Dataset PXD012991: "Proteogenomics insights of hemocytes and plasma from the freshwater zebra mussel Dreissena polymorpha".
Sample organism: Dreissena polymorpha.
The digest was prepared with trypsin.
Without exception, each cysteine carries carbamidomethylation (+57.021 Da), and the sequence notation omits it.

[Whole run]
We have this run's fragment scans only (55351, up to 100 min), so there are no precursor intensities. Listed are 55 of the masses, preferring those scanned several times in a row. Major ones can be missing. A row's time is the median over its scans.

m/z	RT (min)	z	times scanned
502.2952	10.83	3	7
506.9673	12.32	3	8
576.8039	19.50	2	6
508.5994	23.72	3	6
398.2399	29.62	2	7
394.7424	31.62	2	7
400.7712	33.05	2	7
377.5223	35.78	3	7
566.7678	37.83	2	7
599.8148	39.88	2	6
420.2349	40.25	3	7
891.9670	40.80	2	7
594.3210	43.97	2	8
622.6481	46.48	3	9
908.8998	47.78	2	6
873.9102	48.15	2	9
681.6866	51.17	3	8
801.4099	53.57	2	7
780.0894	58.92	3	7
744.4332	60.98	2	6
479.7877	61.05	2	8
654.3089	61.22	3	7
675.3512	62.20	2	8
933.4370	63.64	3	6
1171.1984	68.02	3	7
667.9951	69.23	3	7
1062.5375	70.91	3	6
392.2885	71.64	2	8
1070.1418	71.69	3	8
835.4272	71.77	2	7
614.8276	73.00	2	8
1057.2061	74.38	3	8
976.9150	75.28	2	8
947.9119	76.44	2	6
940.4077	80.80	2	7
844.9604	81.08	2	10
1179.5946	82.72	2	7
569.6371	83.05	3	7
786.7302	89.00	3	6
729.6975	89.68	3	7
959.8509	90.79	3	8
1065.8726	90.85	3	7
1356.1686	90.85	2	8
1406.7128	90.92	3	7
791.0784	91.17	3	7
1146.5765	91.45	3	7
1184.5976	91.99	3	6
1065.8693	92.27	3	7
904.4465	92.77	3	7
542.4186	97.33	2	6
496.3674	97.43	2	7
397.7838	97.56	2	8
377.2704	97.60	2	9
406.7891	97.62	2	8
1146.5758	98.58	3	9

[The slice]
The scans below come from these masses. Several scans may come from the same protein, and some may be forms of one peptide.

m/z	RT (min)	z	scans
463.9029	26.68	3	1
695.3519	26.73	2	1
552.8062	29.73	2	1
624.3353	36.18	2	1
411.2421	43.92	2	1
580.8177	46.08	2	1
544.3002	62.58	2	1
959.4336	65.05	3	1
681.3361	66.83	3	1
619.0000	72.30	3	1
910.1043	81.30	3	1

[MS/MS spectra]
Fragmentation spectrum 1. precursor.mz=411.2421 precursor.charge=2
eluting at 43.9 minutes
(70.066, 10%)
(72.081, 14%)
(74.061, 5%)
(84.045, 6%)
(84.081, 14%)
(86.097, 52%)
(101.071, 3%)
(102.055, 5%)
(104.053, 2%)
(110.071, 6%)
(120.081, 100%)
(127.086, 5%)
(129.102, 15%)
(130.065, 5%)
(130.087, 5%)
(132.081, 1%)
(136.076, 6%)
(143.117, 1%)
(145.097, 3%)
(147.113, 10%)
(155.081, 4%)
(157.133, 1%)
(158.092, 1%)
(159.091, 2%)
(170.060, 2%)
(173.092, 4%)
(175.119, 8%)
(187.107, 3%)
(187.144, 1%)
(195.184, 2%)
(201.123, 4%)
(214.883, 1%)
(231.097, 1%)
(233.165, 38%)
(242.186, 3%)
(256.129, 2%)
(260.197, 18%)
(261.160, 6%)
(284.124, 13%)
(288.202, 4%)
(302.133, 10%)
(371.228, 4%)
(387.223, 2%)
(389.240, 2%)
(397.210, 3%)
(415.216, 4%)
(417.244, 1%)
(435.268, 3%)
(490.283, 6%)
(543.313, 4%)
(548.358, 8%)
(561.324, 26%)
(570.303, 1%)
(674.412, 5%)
Top hit: FLATELK (0.99)
Protein: DUF3456 domain-containing protein (DPMN_024501, A0A9D4RAZ4)
Peak annotations:
  147.113 y1
  260.197 y2
  389.240 y3
  490.283 y4
  561.324 y5
  674.412 y6
  261.160 b2
  129.102 y1-H2O
  130.087 y1-NH3
  242.186 y2-H2O
  371.228 y3-H2O
  543.313 y5-H2O
  233.165 a2
  145.097 internal AT-CO
  155.081 internal AT-H2O
  173.092 internal AT
  231.097 internal TE
  284.124 internal ATE-H2O
  302.133 internal ATE
  415.216 internal LATE
  74.061 imm(T)
  84.045 imm(E-H2O)
  84.081 imm(K-NH3)
  86.097 imm(L/I)
  102.055 imm(E)
  120.081 imm(F)

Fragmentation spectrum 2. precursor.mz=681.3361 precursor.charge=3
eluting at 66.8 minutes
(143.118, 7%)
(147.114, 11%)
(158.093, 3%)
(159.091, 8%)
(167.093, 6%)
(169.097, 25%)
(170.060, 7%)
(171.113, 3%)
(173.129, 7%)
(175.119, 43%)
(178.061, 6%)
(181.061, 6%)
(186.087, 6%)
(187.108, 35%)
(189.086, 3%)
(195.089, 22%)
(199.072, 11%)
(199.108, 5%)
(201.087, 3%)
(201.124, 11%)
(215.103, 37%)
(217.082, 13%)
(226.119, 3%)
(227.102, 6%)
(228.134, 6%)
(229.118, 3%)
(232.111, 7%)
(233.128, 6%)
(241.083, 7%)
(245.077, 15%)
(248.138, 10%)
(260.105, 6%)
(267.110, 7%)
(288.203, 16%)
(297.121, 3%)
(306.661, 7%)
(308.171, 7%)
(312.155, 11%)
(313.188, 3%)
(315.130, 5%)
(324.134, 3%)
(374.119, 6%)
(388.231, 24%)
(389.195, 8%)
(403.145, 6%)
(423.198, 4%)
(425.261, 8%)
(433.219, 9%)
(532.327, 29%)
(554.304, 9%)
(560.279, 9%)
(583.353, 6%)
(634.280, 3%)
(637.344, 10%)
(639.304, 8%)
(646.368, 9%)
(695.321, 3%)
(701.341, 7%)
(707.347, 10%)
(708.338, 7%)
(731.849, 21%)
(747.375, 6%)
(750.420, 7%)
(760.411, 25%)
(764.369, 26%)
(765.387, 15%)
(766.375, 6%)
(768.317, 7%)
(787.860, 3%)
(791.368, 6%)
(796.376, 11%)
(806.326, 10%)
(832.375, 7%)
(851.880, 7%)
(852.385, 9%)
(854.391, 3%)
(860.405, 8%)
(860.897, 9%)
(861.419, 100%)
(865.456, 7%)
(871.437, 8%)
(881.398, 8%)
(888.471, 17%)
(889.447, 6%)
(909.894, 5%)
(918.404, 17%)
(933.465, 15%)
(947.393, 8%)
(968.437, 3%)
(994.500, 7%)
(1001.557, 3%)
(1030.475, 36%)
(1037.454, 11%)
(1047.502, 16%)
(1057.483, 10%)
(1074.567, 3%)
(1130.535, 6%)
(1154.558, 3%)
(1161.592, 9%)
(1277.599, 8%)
Top hit: [+42.0106]-SSEGVEHLSSVQNNPFIR (0.99)
Protein: Uncharacterized protein (DPMN_145835, A0A9D4F979)
Peak annotations:
  175.119 y1
  288.203 y2
  532.327 y4
  646.368 y5
  760.411 y6
  888.471 y7
  1074.567 y9
  1161.592 y10
  217.082 b2
  403.145 b4
  768.317 b7
  881.398 b8
  968.437 b9
  158.093 y1-NH3
  871.437 y7-NH3
  199.072 b2-H2O
  1037.454 b10-H2O
  189.086 a2
  423.198 internal GVEH

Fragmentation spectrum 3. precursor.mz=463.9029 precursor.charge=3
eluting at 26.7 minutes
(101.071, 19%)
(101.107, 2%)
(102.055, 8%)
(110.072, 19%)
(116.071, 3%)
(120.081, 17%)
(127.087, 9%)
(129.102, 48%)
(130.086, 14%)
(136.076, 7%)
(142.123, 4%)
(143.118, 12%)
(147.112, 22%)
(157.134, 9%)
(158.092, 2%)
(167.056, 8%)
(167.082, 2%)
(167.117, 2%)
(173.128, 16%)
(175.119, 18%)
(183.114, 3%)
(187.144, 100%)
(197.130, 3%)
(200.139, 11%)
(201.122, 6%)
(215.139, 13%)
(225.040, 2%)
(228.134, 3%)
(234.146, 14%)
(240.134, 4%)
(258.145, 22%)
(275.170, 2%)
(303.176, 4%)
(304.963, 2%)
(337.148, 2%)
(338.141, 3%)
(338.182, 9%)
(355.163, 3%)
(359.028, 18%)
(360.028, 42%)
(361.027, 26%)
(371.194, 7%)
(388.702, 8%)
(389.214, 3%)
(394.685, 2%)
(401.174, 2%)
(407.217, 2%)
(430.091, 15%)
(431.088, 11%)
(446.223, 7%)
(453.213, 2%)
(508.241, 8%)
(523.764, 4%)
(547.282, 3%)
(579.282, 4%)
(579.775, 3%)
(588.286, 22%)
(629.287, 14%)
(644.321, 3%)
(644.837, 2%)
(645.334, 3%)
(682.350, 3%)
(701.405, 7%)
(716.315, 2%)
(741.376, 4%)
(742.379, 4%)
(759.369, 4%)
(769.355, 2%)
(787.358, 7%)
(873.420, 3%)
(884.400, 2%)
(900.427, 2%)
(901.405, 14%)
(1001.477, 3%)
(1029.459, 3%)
Top hit: TLEDRIDSANQK (0.99)
Protein: Uncharacterized protein (DPMN_094886, A0A9D4L5H9)
Peak annotations:
  147.112 y1
  275.170 y2
  389.214 y3
  547.282 y5
  523.764 y9++
  588.286 y10++
  215.139 b2
  129.102 y1-H2O
  130.086 y1-NH3
  258.145 y2-NH3
  579.282 y10-H2O++
  579.775 y10-NH3++
  197.130 b2-H2O
  187.144 a2
  401.174 internal EDR
  101.071 imm(Q)
  101.107 imm(K)
  102.055 imm(E)

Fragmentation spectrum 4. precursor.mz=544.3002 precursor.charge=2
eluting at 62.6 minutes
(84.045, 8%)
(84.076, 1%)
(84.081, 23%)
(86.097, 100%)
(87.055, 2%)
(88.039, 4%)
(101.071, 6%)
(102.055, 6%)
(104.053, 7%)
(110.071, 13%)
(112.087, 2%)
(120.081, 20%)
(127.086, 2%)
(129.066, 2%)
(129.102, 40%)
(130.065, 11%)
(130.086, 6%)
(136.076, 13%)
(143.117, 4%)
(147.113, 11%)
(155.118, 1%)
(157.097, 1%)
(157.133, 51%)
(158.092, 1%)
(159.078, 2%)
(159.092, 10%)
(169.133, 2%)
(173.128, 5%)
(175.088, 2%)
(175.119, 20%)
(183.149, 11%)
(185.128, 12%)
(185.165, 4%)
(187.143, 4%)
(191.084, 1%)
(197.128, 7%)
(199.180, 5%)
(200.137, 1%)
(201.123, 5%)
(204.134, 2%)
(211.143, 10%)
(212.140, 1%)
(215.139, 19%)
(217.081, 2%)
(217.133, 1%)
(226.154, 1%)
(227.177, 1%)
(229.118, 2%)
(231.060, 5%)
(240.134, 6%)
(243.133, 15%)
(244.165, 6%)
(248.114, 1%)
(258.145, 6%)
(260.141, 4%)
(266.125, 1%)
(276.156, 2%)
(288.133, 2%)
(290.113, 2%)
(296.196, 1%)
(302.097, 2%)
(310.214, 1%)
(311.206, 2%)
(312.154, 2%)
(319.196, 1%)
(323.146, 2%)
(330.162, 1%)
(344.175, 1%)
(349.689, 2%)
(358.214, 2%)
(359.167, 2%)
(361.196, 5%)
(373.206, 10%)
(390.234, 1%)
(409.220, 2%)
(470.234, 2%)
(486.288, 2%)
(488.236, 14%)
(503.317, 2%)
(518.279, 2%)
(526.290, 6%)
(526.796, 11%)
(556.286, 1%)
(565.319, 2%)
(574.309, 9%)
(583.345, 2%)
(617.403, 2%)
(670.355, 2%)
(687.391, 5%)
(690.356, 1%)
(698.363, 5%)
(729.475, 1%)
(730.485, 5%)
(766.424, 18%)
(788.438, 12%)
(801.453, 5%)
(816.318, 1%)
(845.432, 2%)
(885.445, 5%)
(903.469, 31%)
Top hit: AIDTLNVWR (0.99)
Protein: Uncharacterized protein (DPMN_145835, A0A9D4F979)
Peak annotations:
  175.119 y1
  361.196 y2
  574.309 y4
  687.391 y5
  788.438 y6
  903.469 y7
  185.128 b2
  158.092 y1-NH3
  344.175 y2-NH3
  157.133 a2
  86.097 imm(L/I)
  87.055 imm(N)
  88.039 imm(D)
  112.087 imm(R-NH3)
  159.092 imm(W)

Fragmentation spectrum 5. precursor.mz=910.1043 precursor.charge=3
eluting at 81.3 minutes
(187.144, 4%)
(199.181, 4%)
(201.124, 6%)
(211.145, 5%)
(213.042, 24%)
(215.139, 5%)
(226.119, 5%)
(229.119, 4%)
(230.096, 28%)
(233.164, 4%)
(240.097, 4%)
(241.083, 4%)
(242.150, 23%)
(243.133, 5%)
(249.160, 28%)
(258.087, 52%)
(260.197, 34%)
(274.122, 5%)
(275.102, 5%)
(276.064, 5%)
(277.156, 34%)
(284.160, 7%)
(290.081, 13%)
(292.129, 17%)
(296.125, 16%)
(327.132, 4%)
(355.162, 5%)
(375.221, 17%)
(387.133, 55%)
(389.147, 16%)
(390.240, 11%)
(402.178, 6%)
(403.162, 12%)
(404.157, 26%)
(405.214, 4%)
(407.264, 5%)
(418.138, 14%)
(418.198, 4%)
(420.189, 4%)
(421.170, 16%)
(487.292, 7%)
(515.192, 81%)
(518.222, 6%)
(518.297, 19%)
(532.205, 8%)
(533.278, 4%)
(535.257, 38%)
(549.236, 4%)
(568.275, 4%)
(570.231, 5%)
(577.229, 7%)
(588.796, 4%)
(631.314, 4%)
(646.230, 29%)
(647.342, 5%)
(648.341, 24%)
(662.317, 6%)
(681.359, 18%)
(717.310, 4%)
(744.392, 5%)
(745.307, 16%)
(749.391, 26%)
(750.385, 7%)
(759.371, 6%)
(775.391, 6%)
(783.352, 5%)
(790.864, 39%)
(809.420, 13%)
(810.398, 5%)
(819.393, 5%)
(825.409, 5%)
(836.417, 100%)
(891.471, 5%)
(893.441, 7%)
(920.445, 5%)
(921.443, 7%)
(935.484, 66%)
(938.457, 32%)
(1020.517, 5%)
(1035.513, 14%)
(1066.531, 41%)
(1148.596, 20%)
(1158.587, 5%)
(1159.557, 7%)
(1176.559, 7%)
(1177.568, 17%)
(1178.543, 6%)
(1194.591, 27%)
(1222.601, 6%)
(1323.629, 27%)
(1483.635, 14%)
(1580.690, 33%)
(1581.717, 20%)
Top hit: YLLQYQEPIPCEQMVSTLCDLK (0.99)
Protein: Proteasome subunit alpha type (DPMN_111490, A0A9D4KEQ4)
Peak annotations:
  260.197 y2
  375.221 y3
  535.257 y4
  648.341 y5
  749.391 y6
  836.417 y7
  935.484 y8
  1066.531 y9
  1194.591 y10
  1323.629 y11
  662.317 y11++
  1483.635 y12
  1580.690 y13
  790.864 y13++
  277.156 b2
  390.240 b3
  518.297 b4
  681.359 b5
  809.420 b6
  938.457 b7
  1035.513 b8
  1148.596 b9
  518.222 y4-NH3
  631.314 y5-NH3
  819.393 y7-NH3
  1176.559 y10-H2O
  1177.568 y10-NH3
  588.796 y10-H2O++
  920.445 b7-H2O
  921.443 b7-NH3
  249.160 a2
  187.144 internal TL-CO
  201.124 internal DL-CO
  211.145 internal PI
  215.139 internal TL
  229.119 internal DL
  242.150 internal LQ
  274.122 internal LC
  276.064 internal CD
  290.081 internal CE
  292.129 internal QY
  355.162 internal QEP
  387.133 internal PCE
  389.147 internal EQM
  403.162 internal YQE-H2O
  405.214 internal LQY
  418.138 internal CEQ
  420.189 internal QYQ
  421.170 internal YQE
  515.192 internal PCEQ
  646.230 internal PCEQM

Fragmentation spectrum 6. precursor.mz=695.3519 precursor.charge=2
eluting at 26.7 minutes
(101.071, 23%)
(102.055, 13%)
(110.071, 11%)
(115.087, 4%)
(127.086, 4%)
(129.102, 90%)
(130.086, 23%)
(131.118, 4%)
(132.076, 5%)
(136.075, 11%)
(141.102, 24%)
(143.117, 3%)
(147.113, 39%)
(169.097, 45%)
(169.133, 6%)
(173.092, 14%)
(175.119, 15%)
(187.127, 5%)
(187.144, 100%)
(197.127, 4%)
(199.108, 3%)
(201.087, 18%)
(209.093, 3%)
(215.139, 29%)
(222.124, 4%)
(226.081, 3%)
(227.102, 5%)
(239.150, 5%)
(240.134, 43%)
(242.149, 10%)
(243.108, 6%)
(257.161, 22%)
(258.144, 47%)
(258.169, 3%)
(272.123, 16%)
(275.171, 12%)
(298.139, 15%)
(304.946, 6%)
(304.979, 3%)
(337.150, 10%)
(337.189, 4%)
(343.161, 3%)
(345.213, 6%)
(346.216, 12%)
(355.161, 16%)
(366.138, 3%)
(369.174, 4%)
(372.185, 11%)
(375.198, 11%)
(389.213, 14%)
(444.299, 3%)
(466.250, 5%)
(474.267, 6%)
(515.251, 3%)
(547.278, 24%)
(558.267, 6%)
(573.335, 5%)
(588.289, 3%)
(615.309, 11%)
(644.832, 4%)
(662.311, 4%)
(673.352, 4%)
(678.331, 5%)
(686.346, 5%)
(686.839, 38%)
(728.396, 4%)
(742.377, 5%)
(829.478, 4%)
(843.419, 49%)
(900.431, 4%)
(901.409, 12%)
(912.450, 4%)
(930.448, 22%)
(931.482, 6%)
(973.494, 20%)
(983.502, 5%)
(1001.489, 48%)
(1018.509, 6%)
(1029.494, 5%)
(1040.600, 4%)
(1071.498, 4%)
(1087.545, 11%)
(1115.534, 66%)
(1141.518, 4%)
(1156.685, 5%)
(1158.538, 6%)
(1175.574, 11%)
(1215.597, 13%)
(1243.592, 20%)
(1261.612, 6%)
The same neutral mass as scan 3, in a different charge state and at about the same time. Shared peaks include scan 3's b2, y1, y2, y3, y5 and y10++.
Top hit: TLEDRIDSANQK (0.99)
Protein: Uncharacterized protein (DPMN_094886, A0A9D4L5H9)
Peak annotations:
  147.113 y1
  275.171 y2
  389.213 y3
  547.278 y5
  662.311 y6
  931.482 y8
  466.250 y8++
  1175.574 y10
  588.289 y10++
  644.832 y11++
  215.139 b2
  615.309 b5
  728.396 b6
  843.419 b7
  930.448 b8
  1001.489 b9
  1115.534 b10
  558.267 b10++
  1243.592 b11
  129.102 y1-H2O
  130.086 y1-NH3
  257.161 y2-H2O
  258.144 y2-NH3
  372.185 y3-NH3
  1029.494 y9-NH3
  515.251 y9-NH3++
  1158.538 y10-NH3
  197.127 b2-H2O
  912.450 b8-H2O
  187.144 a2
  973.494 a9
  1215.597 a11
  686.346 precursor-H2O++
  686.839 precursor-NH3++
  243.108 internal NQ
  101.071 imm(Q)
  102.055 imm(E)

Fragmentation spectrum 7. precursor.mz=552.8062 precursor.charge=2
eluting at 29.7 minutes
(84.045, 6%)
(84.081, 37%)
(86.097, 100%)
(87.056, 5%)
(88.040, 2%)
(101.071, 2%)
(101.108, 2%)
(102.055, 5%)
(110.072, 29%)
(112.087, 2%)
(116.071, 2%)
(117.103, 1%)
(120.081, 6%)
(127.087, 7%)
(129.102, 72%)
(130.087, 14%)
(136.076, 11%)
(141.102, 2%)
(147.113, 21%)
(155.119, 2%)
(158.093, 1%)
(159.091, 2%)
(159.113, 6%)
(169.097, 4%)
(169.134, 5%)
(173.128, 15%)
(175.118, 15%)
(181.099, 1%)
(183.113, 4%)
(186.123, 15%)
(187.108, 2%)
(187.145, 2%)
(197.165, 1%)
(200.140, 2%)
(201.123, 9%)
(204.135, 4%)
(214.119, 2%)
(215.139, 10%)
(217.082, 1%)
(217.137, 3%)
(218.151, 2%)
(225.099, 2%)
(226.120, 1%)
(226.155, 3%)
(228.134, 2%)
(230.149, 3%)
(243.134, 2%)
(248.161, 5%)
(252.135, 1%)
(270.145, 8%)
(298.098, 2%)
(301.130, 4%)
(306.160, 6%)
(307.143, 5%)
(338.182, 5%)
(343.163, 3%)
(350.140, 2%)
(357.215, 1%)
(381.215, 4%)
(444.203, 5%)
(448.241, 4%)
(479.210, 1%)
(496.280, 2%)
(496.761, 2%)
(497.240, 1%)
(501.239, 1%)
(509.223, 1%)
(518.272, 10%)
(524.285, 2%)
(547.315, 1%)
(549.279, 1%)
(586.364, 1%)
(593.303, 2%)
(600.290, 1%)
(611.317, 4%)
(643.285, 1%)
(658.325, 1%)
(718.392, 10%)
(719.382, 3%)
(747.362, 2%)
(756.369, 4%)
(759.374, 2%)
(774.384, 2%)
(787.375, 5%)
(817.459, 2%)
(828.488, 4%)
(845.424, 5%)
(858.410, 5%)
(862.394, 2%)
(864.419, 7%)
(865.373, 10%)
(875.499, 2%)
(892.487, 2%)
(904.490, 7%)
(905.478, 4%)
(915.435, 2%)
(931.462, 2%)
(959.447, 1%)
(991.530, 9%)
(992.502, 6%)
Top hit: ISSVSIHYAK (0.99)
Protein: SRCR domain-containing protein (DPMN_026700, A0A9D4LT44)
Peak annotations:
  147.113 y1
  218.151 y2
  381.215 y3
  518.272 y4
  718.392 y6
  817.459 y7
  904.490 y8
  991.530 y9
  201.123 b2
  129.102 y1-H2O
  130.087 y1-NH3
  200.140 y2-H2O
  501.239 y4-NH3
  183.113 b2-H2O
  270.145 b3-H2O
  173.128 a2
  159.113 internal SV-CO
  169.097 internal SV-H2O
  187.108 internal SV
  301.130 internal HY
  338.182 internal SIH
  84.081 imm(K-NH3)
  86.097 imm(L/I)
  101.108 imm(K)
  110.072 imm(H)
  136.076 imm(Y)

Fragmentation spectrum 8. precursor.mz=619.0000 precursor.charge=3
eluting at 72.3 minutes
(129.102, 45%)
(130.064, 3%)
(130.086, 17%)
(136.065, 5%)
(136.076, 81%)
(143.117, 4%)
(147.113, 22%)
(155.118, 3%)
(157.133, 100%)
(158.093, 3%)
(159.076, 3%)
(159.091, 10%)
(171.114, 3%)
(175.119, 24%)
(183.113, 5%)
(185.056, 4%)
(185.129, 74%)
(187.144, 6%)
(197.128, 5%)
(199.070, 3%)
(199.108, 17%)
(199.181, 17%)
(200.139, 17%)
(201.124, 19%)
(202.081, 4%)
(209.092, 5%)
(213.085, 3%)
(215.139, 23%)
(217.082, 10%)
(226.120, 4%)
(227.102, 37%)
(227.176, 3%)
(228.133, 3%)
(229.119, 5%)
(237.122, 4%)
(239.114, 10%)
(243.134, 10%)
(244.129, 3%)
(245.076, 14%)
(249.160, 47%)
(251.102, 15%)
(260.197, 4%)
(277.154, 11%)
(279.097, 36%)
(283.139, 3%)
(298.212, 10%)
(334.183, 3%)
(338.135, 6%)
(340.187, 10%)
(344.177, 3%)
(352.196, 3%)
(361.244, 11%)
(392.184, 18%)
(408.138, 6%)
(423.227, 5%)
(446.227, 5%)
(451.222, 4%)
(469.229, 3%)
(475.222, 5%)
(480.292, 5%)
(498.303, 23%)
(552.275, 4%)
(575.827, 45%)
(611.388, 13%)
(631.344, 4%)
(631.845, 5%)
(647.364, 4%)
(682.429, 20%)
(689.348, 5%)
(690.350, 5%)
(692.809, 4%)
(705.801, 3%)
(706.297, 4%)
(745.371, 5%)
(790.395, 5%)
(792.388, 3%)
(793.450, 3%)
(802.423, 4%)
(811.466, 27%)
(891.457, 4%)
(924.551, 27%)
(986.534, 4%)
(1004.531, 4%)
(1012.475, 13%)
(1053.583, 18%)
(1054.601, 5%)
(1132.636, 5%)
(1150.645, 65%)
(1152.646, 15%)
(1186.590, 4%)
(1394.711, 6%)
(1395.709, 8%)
Top hit: ALLYDEPELEALHTLK (0.99)
Protein: TIR domain-containing protein (DPMN_107777, A0A9D4QKA0)
Peak annotations:
  147.113 y1
  260.197 y2
  361.244 y3
  498.303 y4
  611.388 y5
  682.429 y6
  811.466 y7
  924.551 y8
  1150.645 y10
  575.827 y10++
  1394.711 y12
  185.129 b2
  298.212 b3
  129.102 y1-H2O
  130.086 y1-NH3
  480.292 y4-H2O
  793.450 y7-H2O
  1132.636 y10-H2O
  631.344 y11-H2O++
  689.348 y12-NH3++
  157.133 a2
  187.144 internal TL-CO
  197.128 internal TL-H2O
  199.108 internal EP-CO
  199.181 internal LL-CO
  209.092 internal EP-H2O
  215.139 internal TL
  217.082 internal DE-CO
  227.102 internal EP
  227.176 internal LL
  239.114 internal HT
  243.134 internal EL
  245.076 internal DE
  249.160 internal LY-CO
  251.102 internal YD-CO
  277.154 internal LY
  279.097 internal YD
  340.187 internal PEL
  352.196 internal LHT
  392.184 internal LYD
  408.138 internal YDE
  469.229 internal EPEL
  136.076 imm(Y)
  631.845 y11-H2O++ isotope
  1395.709 y12 isotope

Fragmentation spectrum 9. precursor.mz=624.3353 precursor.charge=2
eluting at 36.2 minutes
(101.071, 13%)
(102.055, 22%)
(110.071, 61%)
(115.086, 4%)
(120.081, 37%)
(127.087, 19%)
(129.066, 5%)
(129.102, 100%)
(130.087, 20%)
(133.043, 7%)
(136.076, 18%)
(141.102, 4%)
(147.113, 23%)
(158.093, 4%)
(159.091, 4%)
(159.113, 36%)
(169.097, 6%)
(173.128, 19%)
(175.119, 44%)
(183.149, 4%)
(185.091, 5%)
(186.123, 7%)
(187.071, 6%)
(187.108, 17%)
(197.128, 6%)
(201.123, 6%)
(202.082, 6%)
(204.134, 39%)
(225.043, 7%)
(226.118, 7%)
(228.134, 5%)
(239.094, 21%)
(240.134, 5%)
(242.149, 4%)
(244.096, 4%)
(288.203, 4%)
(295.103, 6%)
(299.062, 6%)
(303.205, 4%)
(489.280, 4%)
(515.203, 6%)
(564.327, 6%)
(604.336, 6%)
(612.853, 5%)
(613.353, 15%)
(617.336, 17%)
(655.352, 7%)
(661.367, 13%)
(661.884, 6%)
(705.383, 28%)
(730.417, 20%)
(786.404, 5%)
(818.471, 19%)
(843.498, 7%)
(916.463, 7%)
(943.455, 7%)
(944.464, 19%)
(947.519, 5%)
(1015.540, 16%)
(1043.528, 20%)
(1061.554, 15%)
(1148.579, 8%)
Top hit: VSGGELTTNTIR (0.99)
Protein: Stabilin-1/2 EGF-like domain-containing protein (DPMN_106556, A0A9D4QIY2)
Peak annotations:
  175.119 y1
  288.203 y2
  604.336 y5
  705.383 y6
  818.471 y7
  947.519 y8
  1061.554 y10
  1148.579 y11
  187.108 b2
  158.093 y1-NH3
  1043.528 y10-H2O
  169.097 b2-H2O
  226.118 b3-H2O
  159.113 a2
  202.082 internal SGG
  102.055 imm(E)

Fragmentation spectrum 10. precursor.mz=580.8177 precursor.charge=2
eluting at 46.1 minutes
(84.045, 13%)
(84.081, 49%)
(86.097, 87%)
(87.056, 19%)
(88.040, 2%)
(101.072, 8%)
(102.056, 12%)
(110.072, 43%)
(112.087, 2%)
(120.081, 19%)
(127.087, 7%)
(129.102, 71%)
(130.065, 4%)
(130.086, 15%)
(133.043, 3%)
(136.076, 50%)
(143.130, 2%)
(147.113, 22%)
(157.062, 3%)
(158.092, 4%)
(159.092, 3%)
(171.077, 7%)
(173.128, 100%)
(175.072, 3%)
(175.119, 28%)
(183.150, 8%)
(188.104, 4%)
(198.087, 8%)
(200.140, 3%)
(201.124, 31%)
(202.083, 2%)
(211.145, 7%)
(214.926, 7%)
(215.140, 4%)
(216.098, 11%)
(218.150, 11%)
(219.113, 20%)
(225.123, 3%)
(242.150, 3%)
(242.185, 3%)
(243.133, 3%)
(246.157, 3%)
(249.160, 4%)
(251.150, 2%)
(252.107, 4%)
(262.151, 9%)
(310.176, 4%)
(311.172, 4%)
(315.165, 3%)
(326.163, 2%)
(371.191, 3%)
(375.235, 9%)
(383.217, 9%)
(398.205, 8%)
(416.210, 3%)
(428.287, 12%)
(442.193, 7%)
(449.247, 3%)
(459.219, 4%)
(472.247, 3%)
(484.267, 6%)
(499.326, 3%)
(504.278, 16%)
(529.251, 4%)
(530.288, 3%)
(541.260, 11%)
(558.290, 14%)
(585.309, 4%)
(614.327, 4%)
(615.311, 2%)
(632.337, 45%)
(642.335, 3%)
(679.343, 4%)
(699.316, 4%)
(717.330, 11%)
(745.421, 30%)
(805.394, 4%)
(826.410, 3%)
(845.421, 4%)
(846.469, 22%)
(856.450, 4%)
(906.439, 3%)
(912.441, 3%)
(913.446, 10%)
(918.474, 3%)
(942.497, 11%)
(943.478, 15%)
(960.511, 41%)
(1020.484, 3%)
Top hit: SLNTLQELSR (0.50) or SLNTLQEISR (0.50)
Protein: Fibrinogen C-terminal domain-containing protein (DPMN_184954, A0A9D4I8B6)
Peak annotations for the first candidate:
  175.119 y1
  262.151 y2
  375.235 y3
  504.278 y4
  632.337 y5
  745.421 y6
  846.469 y7
  960.511 y8
  201.124 b2
  315.165 b3
  416.210 b4
  158.092 y1-NH3
  614.327 y5-H2O
  615.311 y5-NH3
  942.497 y8-H2O
  943.478 y8-NH3
  472.247 y8-NH3++
  398.205 b4-H2O
  173.128 a2
  188.104 internal NT-CO
  198.087 internal NT-H2O
  215.140 internal TL
  216.098 internal NT
  225.123 internal EL-H2O
  242.150 internal LQ
  243.133 internal EL
  371.191 internal LQE
  84.045 imm(E-H2O)
  86.097 imm(L/I)
  87.056 imm(N)
  101.072 imm(Q)
  102.056 imm(E)
  112.087 imm(R-NH3)

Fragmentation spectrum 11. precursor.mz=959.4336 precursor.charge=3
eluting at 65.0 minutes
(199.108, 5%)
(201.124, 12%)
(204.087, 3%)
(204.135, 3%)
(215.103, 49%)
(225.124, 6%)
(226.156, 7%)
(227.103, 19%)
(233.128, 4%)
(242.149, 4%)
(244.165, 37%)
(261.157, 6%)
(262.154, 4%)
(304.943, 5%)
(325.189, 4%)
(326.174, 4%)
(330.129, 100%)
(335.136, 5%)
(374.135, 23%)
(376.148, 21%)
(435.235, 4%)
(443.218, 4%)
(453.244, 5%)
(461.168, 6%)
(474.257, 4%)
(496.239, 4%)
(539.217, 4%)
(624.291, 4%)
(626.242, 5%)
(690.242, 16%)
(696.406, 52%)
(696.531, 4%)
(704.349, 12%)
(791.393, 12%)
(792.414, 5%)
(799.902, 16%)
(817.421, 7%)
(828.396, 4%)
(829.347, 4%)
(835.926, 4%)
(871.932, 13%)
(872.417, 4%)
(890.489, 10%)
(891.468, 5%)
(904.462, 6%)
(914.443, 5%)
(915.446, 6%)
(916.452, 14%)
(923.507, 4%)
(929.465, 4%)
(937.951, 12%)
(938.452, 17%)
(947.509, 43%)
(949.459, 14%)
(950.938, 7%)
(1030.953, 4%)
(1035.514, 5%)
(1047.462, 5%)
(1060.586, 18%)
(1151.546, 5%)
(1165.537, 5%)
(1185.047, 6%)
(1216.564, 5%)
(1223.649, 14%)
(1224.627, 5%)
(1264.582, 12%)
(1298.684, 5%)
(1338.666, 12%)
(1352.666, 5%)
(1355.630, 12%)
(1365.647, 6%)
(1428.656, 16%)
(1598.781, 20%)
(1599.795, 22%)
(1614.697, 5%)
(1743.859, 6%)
Top hit: DVDLPEM[+15.9949]SNDGSPYDYIGGHPNLQPK at M+2 (0.75) or DVDLPEM[+15.9949]SN[+0.9840]DGSPYDYIGGHPNLQPK at M+1 (0.15)
Protein: Uncharacterized protein (DPMN_094886, A0A9D4L5H9)
Peak annotations for the first candidate:
  244.165 y2
  696.406 y6
  890.489 y8
  947.509 y9
  474.257 y9++
  1060.586 y10
  1223.649 y11
  1338.666 y12
  1598.781 y14
  799.902 y14++
  871.932 y16++
  1216.564 y22++
  215.103 b2
  330.129 b3
  443.218 b4
  226.156 y2-H2O
  791.393 y14-NH3++
  1264.582 y23-NH3++
  199.108 internal PE-CO
  227.103 internal PE
  242.149 internal LQ
  325.189 internal PNL
  326.174 internal DLP
  374.135 internal PEM[+15.9949]
  376.148 internal PYD
  453.244 internal PNLQ
  461.168 internal PEM[+15.9949]S
  539.217 internal PYDY
  690.242 internal PEM[+15.9949]SND
  1599.795 y14 isotope

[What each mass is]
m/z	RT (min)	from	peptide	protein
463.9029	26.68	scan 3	TLEDRIDSANQK	Uncharacterized protein (A0A9D4L5H9)
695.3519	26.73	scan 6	TLEDRIDSANQK	Uncharacterized protein (A0A9D4L5H9)
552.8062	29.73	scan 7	ISSVSIHYAK	SRCR domain-containing protein (A0A9D4LT44)
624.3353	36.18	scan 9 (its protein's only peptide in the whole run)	VSGGELTTNTIR	Stabilin-1/2 EGF-like domain-containing protein (A0A9D4QIY2) (rests on one peptide)
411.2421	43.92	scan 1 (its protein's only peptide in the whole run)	FLATELK	DUF3456 domain-containing protein (A0A9D4RAZ4) (rests on one peptide)
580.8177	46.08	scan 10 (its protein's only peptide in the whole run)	SLNTLQELSR (I or L uncertain)	Fibrinogen C-terminal domain-containing protein (A0A9D4I8B6) (rests on one peptide)
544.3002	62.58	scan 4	AIDTLNVWR	Uncharacterized protein (A0A9D4F979)
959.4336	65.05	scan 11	DVDLPEM[+15.9949]SNDGSPYDYIGGHPNLQPK at M+2 (uncertain)	Uncharacterized protein (A0A9D4L5H9)
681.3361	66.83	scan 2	[+42.0106]-SSEGVEHLSSVQNNPFIR	Uncharacterized protein (A0A9D4F979)
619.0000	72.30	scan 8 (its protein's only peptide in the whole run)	ALLYDEPELEALHTLK	TIR domain-containing protein (A0A9D4QKA0) (rests on one peptide)
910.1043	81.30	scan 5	YLLQYQEPIPCEQMVSTLCDLK	Proteasome subunit alpha type (A0A9D4KEQ4)

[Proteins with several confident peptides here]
- Scans 2 and 4: 2 peptides of Uncharacterized protein (DPMN_145835, A0A9D4F979). These scans cover residues 2-19 and 298-306 of its 1028 residues.
- Scans 3, 6 and 11: 2 peptides of Uncharacterized protein (DPMN_094886, A0A9D4L5H9). These scans cover residues 450-461 and 553-578 of its 616 residues.